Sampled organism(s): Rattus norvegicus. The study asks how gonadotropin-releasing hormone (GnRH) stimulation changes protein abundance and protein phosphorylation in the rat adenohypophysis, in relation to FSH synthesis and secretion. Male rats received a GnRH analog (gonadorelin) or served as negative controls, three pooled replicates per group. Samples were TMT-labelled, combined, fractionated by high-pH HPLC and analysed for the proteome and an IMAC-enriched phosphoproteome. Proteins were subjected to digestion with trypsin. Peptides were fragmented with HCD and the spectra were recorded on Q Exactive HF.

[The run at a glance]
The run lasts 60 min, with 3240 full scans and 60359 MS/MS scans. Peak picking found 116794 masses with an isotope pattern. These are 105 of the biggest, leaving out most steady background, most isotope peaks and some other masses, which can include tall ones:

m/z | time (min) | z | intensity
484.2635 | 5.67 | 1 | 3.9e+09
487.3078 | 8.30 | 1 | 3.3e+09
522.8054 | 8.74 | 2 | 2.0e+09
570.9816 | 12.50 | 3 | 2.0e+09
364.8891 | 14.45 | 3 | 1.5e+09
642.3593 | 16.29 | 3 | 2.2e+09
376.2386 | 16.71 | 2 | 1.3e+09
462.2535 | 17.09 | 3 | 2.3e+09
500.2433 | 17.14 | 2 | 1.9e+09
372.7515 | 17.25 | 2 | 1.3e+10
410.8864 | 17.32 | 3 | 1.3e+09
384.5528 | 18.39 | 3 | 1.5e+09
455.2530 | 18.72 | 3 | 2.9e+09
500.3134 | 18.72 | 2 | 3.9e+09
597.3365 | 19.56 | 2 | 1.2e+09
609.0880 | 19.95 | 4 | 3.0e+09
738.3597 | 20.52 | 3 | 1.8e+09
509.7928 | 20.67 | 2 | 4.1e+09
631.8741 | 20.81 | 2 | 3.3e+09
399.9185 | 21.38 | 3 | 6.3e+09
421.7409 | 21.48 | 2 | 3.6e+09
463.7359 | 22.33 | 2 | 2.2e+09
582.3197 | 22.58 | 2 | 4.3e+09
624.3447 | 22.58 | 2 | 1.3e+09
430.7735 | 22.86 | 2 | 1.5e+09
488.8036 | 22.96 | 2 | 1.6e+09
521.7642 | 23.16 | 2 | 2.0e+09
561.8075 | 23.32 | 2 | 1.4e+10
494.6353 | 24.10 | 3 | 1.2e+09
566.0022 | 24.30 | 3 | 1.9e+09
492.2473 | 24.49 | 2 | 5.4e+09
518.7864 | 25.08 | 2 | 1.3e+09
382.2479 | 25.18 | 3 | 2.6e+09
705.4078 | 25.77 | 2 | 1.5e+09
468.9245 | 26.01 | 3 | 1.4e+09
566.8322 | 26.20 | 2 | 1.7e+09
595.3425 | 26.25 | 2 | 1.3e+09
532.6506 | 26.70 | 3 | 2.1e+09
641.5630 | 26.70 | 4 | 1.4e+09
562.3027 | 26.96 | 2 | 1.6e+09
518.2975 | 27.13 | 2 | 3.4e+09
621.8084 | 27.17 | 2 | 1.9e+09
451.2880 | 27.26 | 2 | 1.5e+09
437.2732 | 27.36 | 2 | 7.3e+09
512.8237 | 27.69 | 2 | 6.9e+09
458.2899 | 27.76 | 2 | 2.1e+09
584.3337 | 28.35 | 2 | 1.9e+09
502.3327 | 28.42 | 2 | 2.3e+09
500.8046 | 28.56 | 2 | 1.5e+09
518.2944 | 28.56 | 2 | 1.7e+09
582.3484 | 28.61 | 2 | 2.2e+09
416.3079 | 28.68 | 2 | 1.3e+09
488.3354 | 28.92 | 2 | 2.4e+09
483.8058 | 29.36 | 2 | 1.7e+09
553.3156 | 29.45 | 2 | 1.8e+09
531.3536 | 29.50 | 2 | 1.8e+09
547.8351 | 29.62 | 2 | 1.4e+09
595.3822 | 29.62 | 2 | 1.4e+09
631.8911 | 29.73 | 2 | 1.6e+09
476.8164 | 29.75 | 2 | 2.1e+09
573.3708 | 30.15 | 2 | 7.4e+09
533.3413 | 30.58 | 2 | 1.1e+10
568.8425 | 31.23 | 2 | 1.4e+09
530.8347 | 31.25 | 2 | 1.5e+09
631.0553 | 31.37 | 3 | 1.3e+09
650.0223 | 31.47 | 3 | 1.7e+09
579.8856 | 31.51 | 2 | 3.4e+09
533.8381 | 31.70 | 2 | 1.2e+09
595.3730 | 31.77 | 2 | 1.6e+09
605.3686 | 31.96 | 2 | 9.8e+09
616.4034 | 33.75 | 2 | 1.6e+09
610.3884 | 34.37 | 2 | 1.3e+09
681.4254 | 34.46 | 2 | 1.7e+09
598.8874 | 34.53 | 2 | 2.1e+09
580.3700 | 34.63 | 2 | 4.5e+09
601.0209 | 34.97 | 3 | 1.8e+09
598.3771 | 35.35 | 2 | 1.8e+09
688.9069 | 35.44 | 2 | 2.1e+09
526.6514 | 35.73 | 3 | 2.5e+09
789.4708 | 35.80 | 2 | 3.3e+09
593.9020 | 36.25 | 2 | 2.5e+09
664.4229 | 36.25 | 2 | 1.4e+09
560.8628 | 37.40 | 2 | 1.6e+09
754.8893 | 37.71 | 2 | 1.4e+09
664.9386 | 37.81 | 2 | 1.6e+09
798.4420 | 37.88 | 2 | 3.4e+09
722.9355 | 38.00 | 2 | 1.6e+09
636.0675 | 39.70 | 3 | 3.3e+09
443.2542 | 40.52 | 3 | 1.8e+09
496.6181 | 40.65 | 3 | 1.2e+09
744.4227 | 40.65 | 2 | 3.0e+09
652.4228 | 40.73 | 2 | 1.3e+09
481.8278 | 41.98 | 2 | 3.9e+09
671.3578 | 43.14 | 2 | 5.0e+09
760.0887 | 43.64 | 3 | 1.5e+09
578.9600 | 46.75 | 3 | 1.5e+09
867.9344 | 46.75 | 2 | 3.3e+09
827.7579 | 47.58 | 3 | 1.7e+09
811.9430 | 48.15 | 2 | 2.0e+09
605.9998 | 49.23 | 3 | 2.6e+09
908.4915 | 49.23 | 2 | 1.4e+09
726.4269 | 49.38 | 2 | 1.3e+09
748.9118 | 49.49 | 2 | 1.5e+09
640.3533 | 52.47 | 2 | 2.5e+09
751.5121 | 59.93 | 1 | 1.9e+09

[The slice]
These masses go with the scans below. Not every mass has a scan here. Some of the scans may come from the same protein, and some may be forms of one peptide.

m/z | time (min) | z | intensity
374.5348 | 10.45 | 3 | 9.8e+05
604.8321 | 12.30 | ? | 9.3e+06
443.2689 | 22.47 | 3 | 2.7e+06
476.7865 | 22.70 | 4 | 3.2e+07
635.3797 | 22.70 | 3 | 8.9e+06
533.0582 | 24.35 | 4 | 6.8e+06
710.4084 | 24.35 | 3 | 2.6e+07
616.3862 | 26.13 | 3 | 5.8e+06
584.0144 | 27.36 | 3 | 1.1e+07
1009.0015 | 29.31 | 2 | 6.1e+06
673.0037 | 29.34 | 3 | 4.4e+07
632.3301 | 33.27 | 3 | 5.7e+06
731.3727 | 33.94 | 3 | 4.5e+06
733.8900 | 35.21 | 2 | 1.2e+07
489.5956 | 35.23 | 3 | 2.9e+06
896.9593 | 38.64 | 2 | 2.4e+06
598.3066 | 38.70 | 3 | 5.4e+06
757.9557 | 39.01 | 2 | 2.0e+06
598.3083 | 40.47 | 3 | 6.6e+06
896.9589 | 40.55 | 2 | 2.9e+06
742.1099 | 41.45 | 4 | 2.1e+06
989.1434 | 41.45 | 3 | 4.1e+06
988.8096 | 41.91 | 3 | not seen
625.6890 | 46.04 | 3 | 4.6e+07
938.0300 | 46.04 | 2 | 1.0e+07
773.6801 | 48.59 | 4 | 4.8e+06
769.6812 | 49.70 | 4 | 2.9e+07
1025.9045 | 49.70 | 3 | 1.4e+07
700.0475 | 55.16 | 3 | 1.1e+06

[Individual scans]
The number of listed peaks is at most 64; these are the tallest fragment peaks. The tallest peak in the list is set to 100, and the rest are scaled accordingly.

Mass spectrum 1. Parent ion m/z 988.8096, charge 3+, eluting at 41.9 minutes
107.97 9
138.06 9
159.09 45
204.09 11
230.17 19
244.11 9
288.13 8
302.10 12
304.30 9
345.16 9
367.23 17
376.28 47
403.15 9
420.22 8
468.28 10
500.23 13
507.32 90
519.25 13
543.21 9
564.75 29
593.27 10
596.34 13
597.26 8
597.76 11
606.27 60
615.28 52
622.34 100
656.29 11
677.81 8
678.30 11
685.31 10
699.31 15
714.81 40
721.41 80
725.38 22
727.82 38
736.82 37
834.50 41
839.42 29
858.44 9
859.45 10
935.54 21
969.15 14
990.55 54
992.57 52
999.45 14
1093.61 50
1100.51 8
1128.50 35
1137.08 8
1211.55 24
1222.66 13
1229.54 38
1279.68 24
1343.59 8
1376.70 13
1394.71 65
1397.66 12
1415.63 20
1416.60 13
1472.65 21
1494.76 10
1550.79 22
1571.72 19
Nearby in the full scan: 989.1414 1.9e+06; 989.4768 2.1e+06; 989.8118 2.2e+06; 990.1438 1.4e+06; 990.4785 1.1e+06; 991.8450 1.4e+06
Explained peaks:
376.28 → y1 +K(tmt)
507.32 → y2 +M
622.34 → y3 +D
721.41 → y4 +V
834.50 → y5 +L
935.54 → y6 +T
992.57 → y7 +G
1093.61 → y8 +T
1222.66 → y9 +E
1279.68 → y10 +G
367.23 → b1 +(tmt)-H
468.28 → b2 +T
596.34 → b3 +Q
725.38 → b4 +E
839.42 → b5 +N
420.22 → b5^2+
999.45 → b6 +C(cam)
500.23 → b6^2+
1128.50 → b7 +E
564.75 → b7^2+
1229.54 → b8 +T
615.28 → b8^2+
1415.63 → b9 +W
1472.65 → b10 +G
736.82 → b10^2+
1571.72 → b11 +V
1376.70 → y11-NH3
859.45 → y14-H2O^2+
1211.55 → b8-H2O
606.27 → b8-H2O^2+
699.31 → b9-H2O^2+
727.82 → b10-H2O^2+
1100.51 → a7
244.11 → internal-WG
288.13 → internal-TW
345.16 → internal-TWG
159.09 → W immonium
230.17 → cleaved tag
Sequence: (tmt)-HTQENC(cam)ETWGVNGETGTLVDMK(tmt) - 0.90

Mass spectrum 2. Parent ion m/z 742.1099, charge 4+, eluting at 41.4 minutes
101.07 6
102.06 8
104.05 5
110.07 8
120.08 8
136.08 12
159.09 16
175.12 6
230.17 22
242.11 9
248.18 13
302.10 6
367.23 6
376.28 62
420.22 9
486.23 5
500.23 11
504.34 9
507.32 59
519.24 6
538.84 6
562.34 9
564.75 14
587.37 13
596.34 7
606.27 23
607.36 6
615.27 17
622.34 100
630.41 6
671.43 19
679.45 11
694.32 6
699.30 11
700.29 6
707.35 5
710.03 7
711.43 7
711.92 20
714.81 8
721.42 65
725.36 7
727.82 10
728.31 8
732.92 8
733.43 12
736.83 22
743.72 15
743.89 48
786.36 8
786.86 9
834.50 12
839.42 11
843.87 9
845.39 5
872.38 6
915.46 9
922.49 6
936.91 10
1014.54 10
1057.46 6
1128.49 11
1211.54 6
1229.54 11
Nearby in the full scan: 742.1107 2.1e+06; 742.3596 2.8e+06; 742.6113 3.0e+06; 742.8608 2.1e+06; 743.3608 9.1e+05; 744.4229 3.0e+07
Against scan 1, this peptide measures about 1.00 Da heavier. Shared peaks include scan 1's b8, b8^2+, b10^2+, y1, y2, y3, y4 and y5.
Explained peaks:
376.28 → y1 +K(tmt)
507.32 → y2 +M
622.34 → y3 +D
721.42 → y4 +V
834.50 → y5 +L
367.23 → b1 +(tmt)-H
596.34 → b3 +TQ
839.42 → b5 +EN
420.22 → b5^2+
500.23 → b6^2+ +C(cam)
1128.49 → b7 +E
564.75 → b7^2+
1229.54 → b8 +T
615.27 → b8^2+
736.83 → b10^2+ +WG
786.36 → b11^2+ +V
843.87 → b12^2+ +N(deam)
872.38 → b13^2+ +G
936.91 → b14^2+ +E
1211.54 → b8-H2O
606.27 → b8-H2O^2+
699.30 → b9-H2O^2+
727.82 → b10-H2O^2+
728.31 → b10-NH3^2+
1057.46 → b17-H2O^2+
302.10 → internal-N(deam)GE
101.07 → Q immonium
102.06 → E immonium
104.05 → M immonium
110.07 → H immonium
159.09 → W immonium
230.17 → cleaved tag
786.86 → b11^2+ isotope
Sequence: (tmt)-HTQENC(cam)ETWGVN(deam)GETGTLVDMK(tmt) - 0.95

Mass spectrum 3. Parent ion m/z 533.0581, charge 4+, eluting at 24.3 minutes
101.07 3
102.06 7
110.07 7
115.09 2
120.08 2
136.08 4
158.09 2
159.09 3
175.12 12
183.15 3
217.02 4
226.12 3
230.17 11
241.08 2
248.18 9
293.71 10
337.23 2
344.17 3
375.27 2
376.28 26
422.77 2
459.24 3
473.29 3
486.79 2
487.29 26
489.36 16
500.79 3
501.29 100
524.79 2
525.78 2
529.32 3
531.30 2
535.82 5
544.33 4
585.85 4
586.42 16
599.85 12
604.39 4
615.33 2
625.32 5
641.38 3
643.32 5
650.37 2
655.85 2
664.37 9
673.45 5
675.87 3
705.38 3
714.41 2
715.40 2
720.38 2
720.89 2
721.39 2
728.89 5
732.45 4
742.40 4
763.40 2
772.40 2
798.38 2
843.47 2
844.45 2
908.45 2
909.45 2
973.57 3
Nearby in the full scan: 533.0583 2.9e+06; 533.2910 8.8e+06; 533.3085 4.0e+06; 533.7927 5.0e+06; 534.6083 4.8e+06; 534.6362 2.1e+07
Explained peaks:
376.28 → y1 +K(tmt)
489.36 → y2 +L
586.42 → y3 +P
293.71 → y3^2+
673.45 → y4 +S
337.23 → y4^2+
422.77 → b4^2+
973.57 → b5 +E
487.29 → b5^2+
535.82 → b6^2+ +P
599.85 → b7^2+ +Q
664.37 → b8^2+ +E
728.89 → b9^2+ +E
772.40 → b10^2+ +S
655.85 → b8-NH3^2+
720.38 → b9-NH3^2+
763.40 → b10-H2O^2+
101.07 → Q immonium
102.06 → E immonium
230.17 → cleaved tag
720.89 → b9-NH3^2+ isotope
721.39 → b9-NH3^2+ 2nd isotope
Sequence: (tmt)-K(tmt)AEGEPQEESPLK(tmt) - 0.99

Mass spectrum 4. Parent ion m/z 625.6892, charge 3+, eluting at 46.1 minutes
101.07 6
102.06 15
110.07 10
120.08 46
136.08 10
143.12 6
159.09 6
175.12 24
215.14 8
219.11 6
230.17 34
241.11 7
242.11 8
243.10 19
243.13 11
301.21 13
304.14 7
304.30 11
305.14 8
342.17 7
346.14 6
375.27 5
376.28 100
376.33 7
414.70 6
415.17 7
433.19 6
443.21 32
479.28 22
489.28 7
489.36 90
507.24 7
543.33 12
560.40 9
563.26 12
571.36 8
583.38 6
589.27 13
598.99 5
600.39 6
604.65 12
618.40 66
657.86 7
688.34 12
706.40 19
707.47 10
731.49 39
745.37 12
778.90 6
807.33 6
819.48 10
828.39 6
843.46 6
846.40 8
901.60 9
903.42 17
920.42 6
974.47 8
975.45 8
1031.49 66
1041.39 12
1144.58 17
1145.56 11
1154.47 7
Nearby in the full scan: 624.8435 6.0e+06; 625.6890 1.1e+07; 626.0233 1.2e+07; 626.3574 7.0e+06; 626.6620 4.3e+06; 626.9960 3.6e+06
Explained peaks:
376.28 → y1 +K(tmt)
489.36 → y2 +I
618.40 → y3 +E
731.49 → y4 +L
901.60 → y6 +GL
589.27 → b3 +(tmt)-EDD
688.34 → b4 +V
903.42 → b7 +GTG
974.47 → b8 +A
1031.49 → b9 +G
1144.58 → b10 +L
600.39 → y3-H2O
828.39 → b6-H2O
215.14 → internal-LE-CO
243.13 → internal-LE
102.06 → E immonium
230.17 → cleaved tag
Sequence: (tmt)-EDDVGTGAGLLEIK(tmt) - 0.99

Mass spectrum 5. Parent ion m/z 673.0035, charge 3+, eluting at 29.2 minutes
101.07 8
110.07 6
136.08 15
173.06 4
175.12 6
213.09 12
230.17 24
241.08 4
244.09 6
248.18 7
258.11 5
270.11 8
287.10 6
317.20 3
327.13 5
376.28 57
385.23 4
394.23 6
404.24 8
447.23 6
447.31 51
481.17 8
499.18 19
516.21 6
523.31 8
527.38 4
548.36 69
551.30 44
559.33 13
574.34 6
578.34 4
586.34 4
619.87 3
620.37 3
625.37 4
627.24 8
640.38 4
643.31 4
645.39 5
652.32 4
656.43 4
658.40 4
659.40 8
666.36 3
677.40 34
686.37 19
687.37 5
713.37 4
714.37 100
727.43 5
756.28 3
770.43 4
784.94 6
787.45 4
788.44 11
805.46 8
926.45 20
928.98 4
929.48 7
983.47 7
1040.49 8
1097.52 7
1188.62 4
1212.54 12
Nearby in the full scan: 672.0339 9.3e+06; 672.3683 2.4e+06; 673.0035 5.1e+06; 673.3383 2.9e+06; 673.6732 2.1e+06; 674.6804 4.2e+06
Explained peaks:
376.28 → y1 +K(tmt)
447.31 → y2 +A
548.36 → y3 +T
677.40 → y4 +E
805.46 → y5 +Q
652.32 → y11^2+
317.20 → b1 +(tmt)-S
404.24 → b2 +S
551.30 → b3 +F
714.37 → b4 +Y
926.45 → b6 +PD
983.47 → b7 +G
1040.49 → b8 +G
1097.52 → b9 +G
1212.54 → b10 +D
659.40 → y4-H2O
787.45 → y5-H2O
788.44 → y5-NH3
394.23 → y5-H2O^2+
643.31 → y11-H2O^2+
523.31 → a3
686.37 → a4
173.06 → internal-DG
213.09 → internal-PD
244.09 → internal-DQ
258.11 → internal-QE
270.11 → internal-PDG
287.10 → internal-DGGG
327.13 → internal-PDGG
499.18 → internal-PDGGGD
101.07 → Q immonium
136.08 → Y immonium
230.17 → cleaved tag
Sequence: (tmt)-SSFYPDGGGDQETAK(tmt) - 0.99

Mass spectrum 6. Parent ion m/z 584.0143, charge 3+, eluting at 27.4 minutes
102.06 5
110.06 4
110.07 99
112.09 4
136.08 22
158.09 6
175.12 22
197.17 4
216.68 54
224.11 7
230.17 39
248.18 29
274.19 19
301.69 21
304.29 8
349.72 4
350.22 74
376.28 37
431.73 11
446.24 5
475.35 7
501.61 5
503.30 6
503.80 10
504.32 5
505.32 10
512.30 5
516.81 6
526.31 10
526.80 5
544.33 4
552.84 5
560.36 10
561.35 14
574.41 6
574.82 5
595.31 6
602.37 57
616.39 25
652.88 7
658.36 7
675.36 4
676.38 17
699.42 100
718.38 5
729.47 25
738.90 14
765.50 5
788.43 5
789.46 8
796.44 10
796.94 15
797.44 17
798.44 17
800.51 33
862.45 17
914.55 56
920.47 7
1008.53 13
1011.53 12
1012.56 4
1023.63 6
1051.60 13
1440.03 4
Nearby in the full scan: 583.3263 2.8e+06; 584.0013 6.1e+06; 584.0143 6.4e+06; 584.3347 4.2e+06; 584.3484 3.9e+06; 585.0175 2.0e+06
Explained peaks:
376.28 → y1 +K(tmt)
505.32 → y2 +E
602.37 → y3 +P
301.69 → y3^2+
699.42 → y4 +P
350.22 → y4^2+
503.30 → b3 +(tmt)-ATT
616.39 → b4 +L
729.47 → b5 +I
800.51 → b6 +A
914.55 → b7 +N
1051.60 → b8 +H
526.31 → b8^2+
102.06 → E immonium
110.07 → H immonium
230.17 → cleaved tag
Sequence: (tmt)-ATTLIANHPPEK(tmt) - 0.99

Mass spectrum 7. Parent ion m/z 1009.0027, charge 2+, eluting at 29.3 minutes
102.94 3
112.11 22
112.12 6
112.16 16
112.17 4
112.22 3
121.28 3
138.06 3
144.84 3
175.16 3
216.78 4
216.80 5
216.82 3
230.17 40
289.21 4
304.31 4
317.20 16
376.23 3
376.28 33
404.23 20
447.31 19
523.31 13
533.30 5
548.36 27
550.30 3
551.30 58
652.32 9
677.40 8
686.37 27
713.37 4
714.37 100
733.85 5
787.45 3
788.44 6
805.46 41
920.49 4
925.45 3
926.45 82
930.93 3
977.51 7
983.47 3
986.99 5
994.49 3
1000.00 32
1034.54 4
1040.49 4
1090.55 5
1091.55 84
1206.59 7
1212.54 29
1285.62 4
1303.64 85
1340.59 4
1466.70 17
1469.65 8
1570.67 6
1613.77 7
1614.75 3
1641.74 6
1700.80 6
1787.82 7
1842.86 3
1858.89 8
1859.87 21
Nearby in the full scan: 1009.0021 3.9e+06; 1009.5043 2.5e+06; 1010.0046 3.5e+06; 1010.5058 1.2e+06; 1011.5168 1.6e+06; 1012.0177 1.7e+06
The same neutral mass as scan 5, at another charge and at about the same time. The peaks in common include that scan's b8, b10, y1, y2, y3, y4, y5 and y11^2+.
Explained peaks:
376.28 → y1 +K(tmt)
447.31 → y2 +A
548.36 → y3 +T
677.40 → y4 +E
805.46 → y5 +Q
920.49 → y6 +D
977.51 → y7 +G
1034.54 → y8 +G
1091.55 → y9 +G
1206.59 → y10 +D
1303.64 → y11 +P
652.32 → y11^2+
1466.70 → y12 +Y
733.85 → y12^2+
1613.77 → y13 +F
1700.80 → y14 +S
317.20 → b1 +(tmt)-S
404.23 → b2 +S
551.30 → b3 +F
714.37 → b4 +Y
926.45 → b6 +PD
983.47 → b7 +G
1040.49 → b8 +G
1212.54 → b10 +GD
1340.59 → b11 +Q
1469.65 → b12 +E
1641.74 → b14 +TA
787.45 → y5-H2O
788.44 → y5-NH3
1285.62 → y11-H2O
533.30 → b3-H2O
289.21 → a1
523.31 → a3
686.37 → a4
1000.00 → precursor-H2O^2+
230.17 → cleaved tag
Sequence: (tmt)-SSFYPDGGGDQETAK(tmt) - 0.99

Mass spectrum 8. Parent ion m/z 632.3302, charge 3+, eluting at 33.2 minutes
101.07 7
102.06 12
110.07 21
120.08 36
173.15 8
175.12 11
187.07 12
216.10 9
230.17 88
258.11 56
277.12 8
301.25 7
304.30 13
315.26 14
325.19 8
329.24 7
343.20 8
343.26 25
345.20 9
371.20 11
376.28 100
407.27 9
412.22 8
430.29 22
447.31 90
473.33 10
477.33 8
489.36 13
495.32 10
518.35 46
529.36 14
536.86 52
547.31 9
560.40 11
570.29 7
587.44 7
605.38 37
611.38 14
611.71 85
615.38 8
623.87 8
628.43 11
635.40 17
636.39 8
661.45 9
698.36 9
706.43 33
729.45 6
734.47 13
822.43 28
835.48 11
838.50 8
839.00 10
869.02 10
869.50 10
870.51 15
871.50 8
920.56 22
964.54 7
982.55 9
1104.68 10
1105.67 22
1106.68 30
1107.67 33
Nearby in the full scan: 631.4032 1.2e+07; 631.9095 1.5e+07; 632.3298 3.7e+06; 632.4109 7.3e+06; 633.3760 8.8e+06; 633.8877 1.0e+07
Explained peaks:
376.28 → y1 +K(tmt)
447.31 → y2 +A
518.35 → y3 +A
605.38 → y4 +S
706.43 → y5 +T
835.48 → y6 +E
982.55 → y7 +F
187.07 → b2 +AD
258.11 → b3 +A
371.20 → b4 +L
570.29 → b6 +QA
698.36 → b8 +GA
430.29 → y2-NH3
345.20 → y5-NH3^2+
964.54 → y7-H2O
216.10 → internal-GAS
101.07 → Q immonium
102.06 → E immonium
120.08 → F immonium
230.17 → cleaved tag
Sequence: ADALQAGASQFETSAAK(tmt) - 0.99

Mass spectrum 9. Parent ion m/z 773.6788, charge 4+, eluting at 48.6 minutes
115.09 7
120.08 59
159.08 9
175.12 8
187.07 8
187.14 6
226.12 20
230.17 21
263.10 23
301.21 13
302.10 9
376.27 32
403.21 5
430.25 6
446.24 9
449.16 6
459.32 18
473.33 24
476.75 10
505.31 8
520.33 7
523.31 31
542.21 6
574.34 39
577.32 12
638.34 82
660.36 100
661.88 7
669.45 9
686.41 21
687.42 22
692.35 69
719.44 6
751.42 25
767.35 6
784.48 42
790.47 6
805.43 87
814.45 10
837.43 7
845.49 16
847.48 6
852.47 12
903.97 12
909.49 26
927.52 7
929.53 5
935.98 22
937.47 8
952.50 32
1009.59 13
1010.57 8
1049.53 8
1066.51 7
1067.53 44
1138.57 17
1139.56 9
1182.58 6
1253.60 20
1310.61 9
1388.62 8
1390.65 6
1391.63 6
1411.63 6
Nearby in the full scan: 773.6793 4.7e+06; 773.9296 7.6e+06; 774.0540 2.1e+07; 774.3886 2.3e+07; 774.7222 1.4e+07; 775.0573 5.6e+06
Explained peaks:
376.27 → y1 +K(tmt)
505.31 → y2 +E
719.44 → y4 +LT
790.47 → y5 +A
935.98 → y17^2+
669.45 → b4
784.48 → b5 +D
1009.59 → b7 +PQ
903.97 → y17-CH4SO^2+
230.17 → cleaved tag
Sequence: (tmt)-NVLLDPQLVPGGGASEM(ox)AVAHALTEK(tmt) - 0.90
Looks chimeric with: (tmt)-EAFDLFDADGTGTIDM(ox)K(tmt) (3+), giving b2 430.25, y2 523.31, y3 638.34, b4 692.35, y4 751.42, b5 805.43, y6 909.49, b6 952.50, y9 1182.58, b10 1310.61

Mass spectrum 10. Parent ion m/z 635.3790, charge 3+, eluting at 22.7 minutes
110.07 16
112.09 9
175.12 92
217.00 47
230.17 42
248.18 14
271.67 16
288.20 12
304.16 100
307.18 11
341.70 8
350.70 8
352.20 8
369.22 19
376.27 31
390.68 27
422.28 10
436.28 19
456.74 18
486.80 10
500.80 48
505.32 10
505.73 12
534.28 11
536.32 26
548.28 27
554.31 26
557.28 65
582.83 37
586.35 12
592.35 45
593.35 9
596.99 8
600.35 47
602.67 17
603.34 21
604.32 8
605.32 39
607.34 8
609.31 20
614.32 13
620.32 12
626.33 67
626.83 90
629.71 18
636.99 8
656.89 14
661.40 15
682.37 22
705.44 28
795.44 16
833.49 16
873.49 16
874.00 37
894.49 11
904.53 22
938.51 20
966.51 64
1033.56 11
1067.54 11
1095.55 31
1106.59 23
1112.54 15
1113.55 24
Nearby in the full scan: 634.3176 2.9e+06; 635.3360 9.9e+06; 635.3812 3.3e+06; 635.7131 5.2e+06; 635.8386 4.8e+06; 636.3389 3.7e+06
Explained peaks:
376.27 → y1 +K(tmt)
505.32 → y2 +E
592.35 → y3 +S
705.44 → y4 +L
833.49 → y5 +Q
904.53 → y6 +A
1033.56 → y7 +E
436.28 → b3^2+ +(tmt)-K(tmt)FH
500.80 → b4^2+ +E
536.32 → b5^2+ +A
600.35 → b6^2+ +Q
656.89 → b7^2+ +L
629.71 → precursor-NH3^3+
110.07 → H immonium
230.17 → cleaved tag
Sequence: (tmt)-K(tmt)FHEAQLSEK(tmt) - 0.99

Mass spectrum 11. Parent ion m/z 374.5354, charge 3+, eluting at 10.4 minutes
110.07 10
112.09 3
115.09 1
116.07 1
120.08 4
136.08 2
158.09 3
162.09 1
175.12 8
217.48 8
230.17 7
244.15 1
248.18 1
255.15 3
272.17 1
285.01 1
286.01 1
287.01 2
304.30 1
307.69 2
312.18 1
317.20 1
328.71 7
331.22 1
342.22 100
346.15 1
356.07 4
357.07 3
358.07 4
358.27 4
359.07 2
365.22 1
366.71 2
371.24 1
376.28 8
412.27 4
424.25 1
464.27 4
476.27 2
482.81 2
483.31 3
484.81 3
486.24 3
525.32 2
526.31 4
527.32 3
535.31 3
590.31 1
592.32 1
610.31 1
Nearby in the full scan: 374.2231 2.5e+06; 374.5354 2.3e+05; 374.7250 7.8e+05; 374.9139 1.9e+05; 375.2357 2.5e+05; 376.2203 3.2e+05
Explained peaks:
175.12 → y1 +R
312.18 → y2 +H
486.24 → y4 +SS
317.20 → b1 +(tmt)-S
464.27 → b2 +F
535.31 → b3 +A
158.09 → y1-NH3
110.07 → H immonium
112.09 → R-NH3 immonium
120.08 → F immonium
230.17 → cleaved tag
Sequence: (tmt)-SFATSSHR - 0.99

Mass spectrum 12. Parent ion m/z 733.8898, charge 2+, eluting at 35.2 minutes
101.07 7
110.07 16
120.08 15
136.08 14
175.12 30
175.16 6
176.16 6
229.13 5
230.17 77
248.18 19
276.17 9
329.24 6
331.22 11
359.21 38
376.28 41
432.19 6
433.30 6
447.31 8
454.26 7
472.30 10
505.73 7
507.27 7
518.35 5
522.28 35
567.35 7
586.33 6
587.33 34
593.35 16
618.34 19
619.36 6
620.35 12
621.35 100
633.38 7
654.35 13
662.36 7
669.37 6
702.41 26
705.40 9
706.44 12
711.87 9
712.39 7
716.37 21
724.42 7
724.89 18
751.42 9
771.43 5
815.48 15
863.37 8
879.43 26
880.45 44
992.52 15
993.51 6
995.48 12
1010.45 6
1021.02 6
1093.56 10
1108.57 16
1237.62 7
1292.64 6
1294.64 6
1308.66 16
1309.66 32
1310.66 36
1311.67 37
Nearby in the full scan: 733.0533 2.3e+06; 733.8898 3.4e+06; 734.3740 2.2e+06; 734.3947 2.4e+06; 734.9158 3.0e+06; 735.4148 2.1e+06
Explained peaks:
175.12 → y1 +R
751.42 → y6
880.45 → y7 +E
995.48 → y8 +D
1108.57 → y9 +I
359.21 → b1 +(tmt)-E
472.30 → b2 +I
587.33 → b3 +D
716.37 → b4 +E
879.43 → b5 +Y
992.52 → b6 +I
1093.56 → b7 +T
229.13 → y2-NH3
331.22 → a1
724.89 → precursor-H2O^2+
101.07 → Q immonium
136.08 → Y immonium
230.17 → cleaved tag
Sequence: (tmt)-EIDEYITQAR - 0.99

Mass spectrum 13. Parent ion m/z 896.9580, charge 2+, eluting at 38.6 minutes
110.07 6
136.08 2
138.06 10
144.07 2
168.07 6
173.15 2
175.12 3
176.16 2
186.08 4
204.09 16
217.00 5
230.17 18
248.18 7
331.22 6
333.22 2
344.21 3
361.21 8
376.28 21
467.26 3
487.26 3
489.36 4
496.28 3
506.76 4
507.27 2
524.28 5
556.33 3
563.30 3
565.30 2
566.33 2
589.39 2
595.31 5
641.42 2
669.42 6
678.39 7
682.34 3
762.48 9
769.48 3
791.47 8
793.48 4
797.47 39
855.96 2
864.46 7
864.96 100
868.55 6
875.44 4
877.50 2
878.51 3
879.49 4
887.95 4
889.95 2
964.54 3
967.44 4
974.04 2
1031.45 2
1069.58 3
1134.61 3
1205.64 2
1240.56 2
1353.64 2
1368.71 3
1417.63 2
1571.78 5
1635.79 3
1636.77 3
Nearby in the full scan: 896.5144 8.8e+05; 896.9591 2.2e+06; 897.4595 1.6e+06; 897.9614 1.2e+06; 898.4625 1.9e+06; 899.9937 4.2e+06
Explained peaks:
376.28 → y1 +K(tmt)
489.36 → y2 +I
762.48 → y4 +C(cam)L
877.50 → y5 +D
964.54 → y6 +S
361.21 → b1 +(tmt)-M
524.28 → b2 +Y
595.31 → b3 +A
682.34 → b4 +S
1031.45 → b7 +M(ox)SD
1417.63 → b10 +C(cam)LI
1134.61 → y8-CH4SO
1205.64 → y9-CH4SO
1368.71 → y10-CH4SO
967.44 → b7-CH4SO
1240.56 → b9-CH4SO
1353.64 → b10-CH4SO
333.22 → a1
496.28 → a2
864.96 → precursor-CH4SO^2+
887.95 → precursor-H2O^2+
136.08 → Y immonium
230.17 → cleaved tag
Sequence: (tmt)-MYASM(ox)SDC(cam)LIK(tmt) - 0.99

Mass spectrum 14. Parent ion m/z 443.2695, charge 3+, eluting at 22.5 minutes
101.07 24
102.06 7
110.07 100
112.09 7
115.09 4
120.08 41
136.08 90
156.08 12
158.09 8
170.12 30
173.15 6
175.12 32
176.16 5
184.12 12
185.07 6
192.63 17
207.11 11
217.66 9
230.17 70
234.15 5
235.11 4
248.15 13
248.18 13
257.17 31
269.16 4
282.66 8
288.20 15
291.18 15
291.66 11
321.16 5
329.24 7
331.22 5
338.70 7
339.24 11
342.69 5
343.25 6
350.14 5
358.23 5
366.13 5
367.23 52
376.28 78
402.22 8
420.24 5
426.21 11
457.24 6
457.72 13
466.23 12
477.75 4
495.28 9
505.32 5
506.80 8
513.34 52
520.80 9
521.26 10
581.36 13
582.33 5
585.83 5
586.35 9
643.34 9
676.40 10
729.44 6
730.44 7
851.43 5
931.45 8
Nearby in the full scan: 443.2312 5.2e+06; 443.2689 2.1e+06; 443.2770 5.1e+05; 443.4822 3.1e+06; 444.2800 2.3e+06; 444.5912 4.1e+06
Explained peaks:
175.12 → y1 +R
288.20 → y2 +L
643.34 → y5 +PEE
343.25 → b1 +(tmt)-I
520.80 → b7^2+
158.09 → y1-NH3
102.06 → E immonium
112.09 → R-NH3 immonium
230.17 → cleaved tag
Sequence: (tmt)-IVSRPEELR - 0.90

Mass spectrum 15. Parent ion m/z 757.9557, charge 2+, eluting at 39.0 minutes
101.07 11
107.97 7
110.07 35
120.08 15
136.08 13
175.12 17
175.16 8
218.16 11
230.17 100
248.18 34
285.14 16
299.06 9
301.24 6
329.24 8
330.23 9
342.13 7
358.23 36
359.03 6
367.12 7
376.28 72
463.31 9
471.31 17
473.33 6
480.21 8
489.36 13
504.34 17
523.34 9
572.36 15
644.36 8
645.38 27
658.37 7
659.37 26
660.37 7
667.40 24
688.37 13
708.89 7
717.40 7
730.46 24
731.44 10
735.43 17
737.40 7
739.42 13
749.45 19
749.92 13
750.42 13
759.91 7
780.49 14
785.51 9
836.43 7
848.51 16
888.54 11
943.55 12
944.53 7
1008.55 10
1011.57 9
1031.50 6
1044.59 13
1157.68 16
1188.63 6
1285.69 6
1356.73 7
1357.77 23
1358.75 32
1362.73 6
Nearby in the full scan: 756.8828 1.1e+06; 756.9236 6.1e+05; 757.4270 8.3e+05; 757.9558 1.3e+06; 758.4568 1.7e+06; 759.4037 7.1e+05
Explained peaks:
376.28 → y1 +K(tmt)
504.34 → y2 +Q
667.40 → y3 +Y
780.49 → y4 +I
943.55 → y5 +Y
1044.59 → y6 +T
1157.68 → y7 +L
358.23 → b1 +(tmt)-Q
471.31 → b2 +L
572.36 → b3 +T
735.43 → b4 +Y
848.51 → b5 +I
1011.57 → b6 +Y
330.23 → a1
749.45 → precursor-NH3^2+
101.07 → Q immonium
136.08 → Y immonium
230.17 → cleaved tag
Sequence: (tmt)-QLTYIYQK(tmt) - 0.99

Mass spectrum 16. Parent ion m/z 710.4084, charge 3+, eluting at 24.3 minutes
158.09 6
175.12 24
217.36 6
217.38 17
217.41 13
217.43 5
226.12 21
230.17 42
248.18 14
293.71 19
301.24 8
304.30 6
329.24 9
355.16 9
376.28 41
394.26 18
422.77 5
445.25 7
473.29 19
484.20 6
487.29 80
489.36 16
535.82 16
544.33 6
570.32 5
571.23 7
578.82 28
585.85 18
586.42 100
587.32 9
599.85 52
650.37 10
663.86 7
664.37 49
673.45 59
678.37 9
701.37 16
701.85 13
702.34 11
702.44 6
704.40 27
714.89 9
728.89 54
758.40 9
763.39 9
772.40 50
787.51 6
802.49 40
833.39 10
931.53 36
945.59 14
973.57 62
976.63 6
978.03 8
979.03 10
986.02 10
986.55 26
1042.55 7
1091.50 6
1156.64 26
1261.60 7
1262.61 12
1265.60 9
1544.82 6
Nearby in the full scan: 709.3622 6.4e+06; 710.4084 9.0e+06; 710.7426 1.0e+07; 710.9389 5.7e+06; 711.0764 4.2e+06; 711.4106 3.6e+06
Same neutral mass as scan 3, in a different charge state and at about the same time. The peaks in common include that scan's b8^2+, b9^2+, b10^2+, y1, y2, y3, y3^2+ and y4.
Explained peaks:
376.28 → y1 +K(tmt)
489.36 → y2 +L
586.42 → y3 +P
293.71 → y3^2+
673.45 → y4 +S
802.49 → y5 +E
931.53 → y6 +E
1156.64 → y8 +PQ
578.82 → y8^2+
787.51 → b3 +(tmt)-K(tmt)AE
394.26 → b3^2+
422.77 → b4^2+ +G
973.57 → b5 +E
487.29 → b5^2+
535.82 → b6^2+ +P
599.85 → b7^2+ +Q
664.37 → b8^2+ +E
728.89 → b9^2+ +E
772.40 → b10^2+ +S
1042.55 → y7-NH3
704.40 → precursor-H2O^3+
226.12 → internal-PQ
355.16 → internal-EPQ
484.20 → internal-EPQE
571.23 → internal-PQEES
230.17 → cleaved tag
Sequence: (tmt)-K(tmt)AEGEPQEESPLK(tmt) - 0.99

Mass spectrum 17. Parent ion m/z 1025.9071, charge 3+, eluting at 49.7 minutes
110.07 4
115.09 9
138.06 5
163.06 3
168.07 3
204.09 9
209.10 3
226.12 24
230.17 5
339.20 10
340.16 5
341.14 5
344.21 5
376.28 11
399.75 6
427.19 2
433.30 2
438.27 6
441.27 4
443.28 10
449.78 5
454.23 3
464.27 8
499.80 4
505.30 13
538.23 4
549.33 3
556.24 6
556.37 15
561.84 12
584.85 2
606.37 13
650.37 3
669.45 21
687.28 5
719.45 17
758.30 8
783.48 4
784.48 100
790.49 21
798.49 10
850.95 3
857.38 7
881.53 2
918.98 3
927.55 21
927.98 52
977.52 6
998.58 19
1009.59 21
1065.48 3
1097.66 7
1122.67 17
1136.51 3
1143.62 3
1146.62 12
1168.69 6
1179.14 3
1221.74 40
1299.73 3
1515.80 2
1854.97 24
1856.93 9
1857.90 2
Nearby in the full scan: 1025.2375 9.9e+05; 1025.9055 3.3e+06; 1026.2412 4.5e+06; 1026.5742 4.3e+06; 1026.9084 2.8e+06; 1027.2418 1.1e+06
Compared with scan 9, the neutral mass is about 15.99 Da lighter. Shared peaks include scan 9's b4, b5, b7, y1, y4 and y5. Shifted by that mass, divided by the ion's charge: that scan's y17^2+ to 927.98.
Explained peaks:
376.28 → y1 +K(tmt)
606.37 → y3 +TE
719.45 → y4 +L
790.49 → y5 +A
927.55 → y6 +H
464.27 → y6^2+
998.58 → y7 +A
499.80 → y7^2+
1097.66 → y8 +V
549.33 → y8^2+
1168.69 → y9 +A
584.85 → y9^2+
1299.73 → y10 +M
650.37 → y10^2+
1515.80 → y12 +SE
850.95 → y15^2+ +GGA
1854.97 → y17 +PG
927.98 → y17^2+
977.52 → y18^2+ +V
1146.62 → y21^2+ +PQL
344.21 → b1 +(tmt)-N
443.28 → b2 +V
556.37 → b3 +L
669.45 → b4 +L
784.48 → b5 +D
881.53 → b6 +P
1009.59 → b7 +Q
1122.67 → b8 +L
1221.74 → b9 +V
1143.62 → b21^2+
1179.14 → b22^2+ +A
918.98 → y17-H2O^2+
209.10 → internal-AH
226.12 → internal-PQ
339.20 → internal-PQL
340.16 → internal-PGGGA
341.14 → internal-DPQ
427.19 → internal-PGGGAS
438.27 → internal-PQLV
441.27 → internal-VLLD
454.23 → internal-LDPQ
110.07 → H immonium
230.17 → cleaved tag
Sequence: (tmt)-NVLLDPQLVPGGGASEMAVAHALTEK(tmt) - 0.99

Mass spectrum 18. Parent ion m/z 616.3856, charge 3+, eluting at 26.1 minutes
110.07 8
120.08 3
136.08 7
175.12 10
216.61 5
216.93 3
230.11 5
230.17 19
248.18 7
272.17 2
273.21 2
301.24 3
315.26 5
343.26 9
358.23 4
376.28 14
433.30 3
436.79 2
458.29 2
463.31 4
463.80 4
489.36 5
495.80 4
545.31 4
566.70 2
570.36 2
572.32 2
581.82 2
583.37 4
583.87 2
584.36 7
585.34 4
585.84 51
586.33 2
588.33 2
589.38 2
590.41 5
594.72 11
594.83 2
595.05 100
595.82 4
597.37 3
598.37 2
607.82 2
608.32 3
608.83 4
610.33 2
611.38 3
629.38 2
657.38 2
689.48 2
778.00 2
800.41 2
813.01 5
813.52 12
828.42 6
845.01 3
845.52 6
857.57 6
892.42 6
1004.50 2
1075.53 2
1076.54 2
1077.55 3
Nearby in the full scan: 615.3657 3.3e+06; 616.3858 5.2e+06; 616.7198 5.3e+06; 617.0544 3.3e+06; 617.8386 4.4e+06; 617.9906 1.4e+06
Explained peaks:
376.28 → y1 +K(tmt)
489.36 → y2 +I
590.41 → y3 +T
689.48 → y4 +V
857.57 → y6 +PA
358.23 → b1 +(tmt)-Q
495.80 → b4^2+ +QM(ox)K(tmt)
629.38 → b7^2+ +PAV
458.29 → a2
595.05 → precursor-CH4SO^3+
230.17 → cleaved tag
Sequence: (tmt)-QQM(ox)K(tmt)PAVTIK(tmt) - 0.90

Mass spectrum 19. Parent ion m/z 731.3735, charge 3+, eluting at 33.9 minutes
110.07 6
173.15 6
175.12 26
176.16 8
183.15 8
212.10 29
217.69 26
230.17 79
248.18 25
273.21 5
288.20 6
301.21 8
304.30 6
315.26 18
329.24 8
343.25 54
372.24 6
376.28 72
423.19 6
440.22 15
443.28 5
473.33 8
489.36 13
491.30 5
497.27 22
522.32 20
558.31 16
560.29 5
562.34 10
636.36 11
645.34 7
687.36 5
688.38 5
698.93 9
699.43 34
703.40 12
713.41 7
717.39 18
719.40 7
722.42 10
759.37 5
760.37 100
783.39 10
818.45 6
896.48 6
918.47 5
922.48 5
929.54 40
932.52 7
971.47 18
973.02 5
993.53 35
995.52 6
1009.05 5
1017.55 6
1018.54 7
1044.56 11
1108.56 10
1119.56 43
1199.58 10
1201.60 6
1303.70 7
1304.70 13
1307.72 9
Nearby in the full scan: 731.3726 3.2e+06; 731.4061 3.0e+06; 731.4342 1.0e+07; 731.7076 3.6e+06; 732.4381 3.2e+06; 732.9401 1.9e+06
Explained peaks:
175.12 → y1 +R
288.20 → y2 +I
522.32 → y4 +PH
636.36 → y5 +N
783.39 → y6 +M(ox)
896.48 → y7 +L
993.53 → y8 +P
497.27 → y8^2+
1108.56 → y9 +D
301.21 → b1 +(tmt)-A
372.24 → b2 +A
443.28 → b3 +A
558.31 → b4 +D
645.34 → b5 +S
760.37 → b6 +D
971.47 → b8 +PN
1199.58 → b10 +LD
719.40 → y6-CH4SO
929.54 → y8-CH4SO
1044.56 → y9-CH4SO
273.21 → a1
440.22 → internal-DPNL
110.07 → H immonium
230.17 → cleaved tag
Sequence: (tmt)-AAADSDPNLDPLM(ox)NPHIR - 0.99

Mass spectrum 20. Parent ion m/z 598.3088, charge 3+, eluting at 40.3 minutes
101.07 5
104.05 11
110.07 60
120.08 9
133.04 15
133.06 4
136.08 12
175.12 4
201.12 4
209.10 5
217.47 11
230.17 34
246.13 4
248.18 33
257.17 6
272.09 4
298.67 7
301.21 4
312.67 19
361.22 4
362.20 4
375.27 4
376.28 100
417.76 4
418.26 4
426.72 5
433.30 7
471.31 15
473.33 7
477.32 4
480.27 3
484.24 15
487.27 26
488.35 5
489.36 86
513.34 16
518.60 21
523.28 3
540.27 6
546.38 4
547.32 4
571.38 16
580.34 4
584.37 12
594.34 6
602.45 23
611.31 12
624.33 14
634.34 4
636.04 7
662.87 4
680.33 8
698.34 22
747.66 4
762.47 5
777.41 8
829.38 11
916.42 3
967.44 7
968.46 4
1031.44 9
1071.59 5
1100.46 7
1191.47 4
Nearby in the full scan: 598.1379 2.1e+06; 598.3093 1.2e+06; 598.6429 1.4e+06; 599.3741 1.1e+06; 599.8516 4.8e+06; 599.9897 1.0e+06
The same neutral mass as scan 13, at another charge, but 2 min later. A modification may sit on another residue here, which would move the fragments between the two sites. Recurring here: scan 13's b7, y1, y2 and y4.
Explained peaks:
376.28 → y1 +K(tmt)
489.36 → y2 +I
602.45 → y3 +L
762.47 → y4 +C(cam)
540.27 → b2 +(tmt)-M(ox)Y
611.31 → b3 +A
698.34 → b4 +S
829.38 → b5 +M
916.42 → b6 +S
1031.44 → b7 +D
1191.47 → b8 +C(cam)
634.34 → b4-CH4SO
680.33 → b4-H2O
967.44 → b7-CH4SO
104.05 → M immonium
133.04 → C(cam) immonium
136.08 → Y immonium
230.17 → cleaved tag
Sequence: (tmt)-M(ox)YASMSDC(cam)LIK(tmt) - 0.99

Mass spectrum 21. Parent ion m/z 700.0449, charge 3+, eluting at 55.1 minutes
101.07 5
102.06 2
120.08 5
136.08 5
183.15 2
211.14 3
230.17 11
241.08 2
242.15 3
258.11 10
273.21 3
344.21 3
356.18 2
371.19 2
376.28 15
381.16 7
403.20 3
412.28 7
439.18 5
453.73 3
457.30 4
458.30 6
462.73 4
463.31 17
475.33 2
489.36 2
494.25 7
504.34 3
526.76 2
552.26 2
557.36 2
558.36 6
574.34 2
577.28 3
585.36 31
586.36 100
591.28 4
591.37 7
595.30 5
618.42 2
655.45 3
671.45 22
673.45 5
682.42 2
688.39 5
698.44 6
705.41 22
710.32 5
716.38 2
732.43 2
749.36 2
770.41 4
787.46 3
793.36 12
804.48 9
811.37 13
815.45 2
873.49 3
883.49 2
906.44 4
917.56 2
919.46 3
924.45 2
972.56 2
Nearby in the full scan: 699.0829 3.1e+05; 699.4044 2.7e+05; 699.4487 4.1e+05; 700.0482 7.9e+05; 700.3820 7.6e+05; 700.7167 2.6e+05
Explained peaks:
376.28 → y1 +K(tmt)
463.31 → y2 +S
705.41 → y4 +NQ
804.48 → y5 +V
917.56 → y6 +L
381.16 → b1 +(tmt)-C(triox)
494.25 → b2 +I
595.30 → b3 +T
710.32 → b4 +D
811.37 → b5 +T
924.45 → b6 +L
574.34 → y3-NH3
688.39 → y4-NH3
577.28 → b3-H2O
793.36 → b5-H2O
906.44 → b6-H2O
371.19 → internal-LQE
101.07 → Q immonium
102.06 → E immonium
230.17 → cleaved tag
Sequence: (tmt)-C(triox)ITDTLQELVNQSK(tmt) - 0.90

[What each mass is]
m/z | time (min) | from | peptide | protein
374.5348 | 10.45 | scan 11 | (tmt)-SFATSSHR | Mitochondrial fission regulator (Q7TP73)
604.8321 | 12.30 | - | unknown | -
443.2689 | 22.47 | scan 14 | (tmt)-IVSRPEELR | Cct3
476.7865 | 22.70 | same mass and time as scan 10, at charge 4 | (tmt)-K(tmt)FHEAQLSEK(tmt) | Nup155
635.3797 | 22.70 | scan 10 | (tmt)-K(tmt)FHEAQLSEK(tmt) | Nup155
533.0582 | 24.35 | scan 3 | (tmt)-K(tmt)AEGEPQEESPLK(tmt) | Mitochondrial fission regulator (Q7TP73)
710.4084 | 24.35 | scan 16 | (tmt)-K(tmt)AEGEPQEESPLK(tmt) | Mitochondrial fission regulator (Q7TP73)
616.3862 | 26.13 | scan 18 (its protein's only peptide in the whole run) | (tmt)-QQM(ox)K(tmt)PAVTIK(tmt) | Commd2 (rests on one peptide)
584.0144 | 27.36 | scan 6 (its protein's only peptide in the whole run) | (tmt)-ATTLIANHPPEK(tmt) | Arsb (rests on one peptide)
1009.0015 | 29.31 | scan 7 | (tmt)-SSFYPDGGGDQETAK(tmt) | Mitochondrial fission regulator (Q7TP73)
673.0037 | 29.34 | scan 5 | (tmt)-SSFYPDGGGDQETAK(tmt) | Mitochondrial fission regulator (Q7TP73)
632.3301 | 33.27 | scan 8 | ADALQAGASQFETSAAK(tmt) | Vamp3 (or a close relative)
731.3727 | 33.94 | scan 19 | (tmt)-AAADSDPNLDPLM(ox)NPHIR | Zfpl1
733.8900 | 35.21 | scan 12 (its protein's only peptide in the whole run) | (tmt)-EIDEYITQAR | Reep2 (rests on one peptide)
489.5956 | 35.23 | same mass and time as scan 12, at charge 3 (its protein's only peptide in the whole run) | (tmt)-EIDEYITQAR | Reep2 (rests on one peptide)
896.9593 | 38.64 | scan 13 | (tmt)-MYASM(ox)SDC(cam)LIK(tmt) | Slc25a22
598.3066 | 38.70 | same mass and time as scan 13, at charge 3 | (tmt)-MYASM(ox)SDC(cam)LIK(tmt) | Slc25a22
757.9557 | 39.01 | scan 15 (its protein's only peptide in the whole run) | (tmt)-QLTYIYQK(tmt) | Crot (rests on one peptide)
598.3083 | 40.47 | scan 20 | (tmt)-M(ox)YASMSDC(cam)LIK(tmt) | Slc25a22
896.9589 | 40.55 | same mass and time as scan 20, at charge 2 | (tmt)-M(ox)YASMSDC(cam)LIK(tmt) | Slc25a22
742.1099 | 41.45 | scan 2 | (tmt)-HTQENC(cam)ETWGVN(deam)GETGTLVDMK(tmt) | Cct3
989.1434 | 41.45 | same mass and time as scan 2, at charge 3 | (tmt)-HTQENC(cam)ETWGVN(deam)GETGTLVDMK(tmt) | Cct3
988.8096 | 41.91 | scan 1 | (tmt)-HTQENC(cam)ETWGVNGETGTLVDMK(tmt) | Cct3
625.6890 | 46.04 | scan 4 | (tmt)-EDDVGTGAGLLEIK(tmt) | Cct3
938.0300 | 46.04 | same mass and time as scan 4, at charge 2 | (tmt)-EDDVGTGAGLLEIK(tmt) | Cct3
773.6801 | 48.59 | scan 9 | (tmt)-NVLLDPQLVPGGGASEM(ox)AVAHALTEK(tmt) | Cct3
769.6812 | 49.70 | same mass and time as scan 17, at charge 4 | (tmt)-NVLLDPQLVPGGGASEMAVAHALTEK(tmt) | Cct3
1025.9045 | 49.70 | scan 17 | (tmt)-NVLLDPQLVPGGGASEMAVAHALTEK(tmt) | Cct3
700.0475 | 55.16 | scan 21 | (tmt)-C(triox)ITDTLQELVNQSK(tmt) | Nup155

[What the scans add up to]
- Scans 1, 2, 4, 9, 14 and 17: 4 peptides of T-complex protein 1 subunit gamma (Cct3, Q6P502). These scans cover residues 331-353, 400-425 and 470-491 of its 545 residues.
- Scans 3, 5, 7, 11 and 16: 3 peptides of Mitochondrial fission regulator (Q7TP73). These scans cover residues 309-321, 459-473 and 563-570 of its 1645 residues.
- Scans 10 and 21: 2 peptides of Nuclear pore complex protein Nup155 (Nup155, P37199). These scans cover residues 765-774 and 973-986 of its 1390 residues.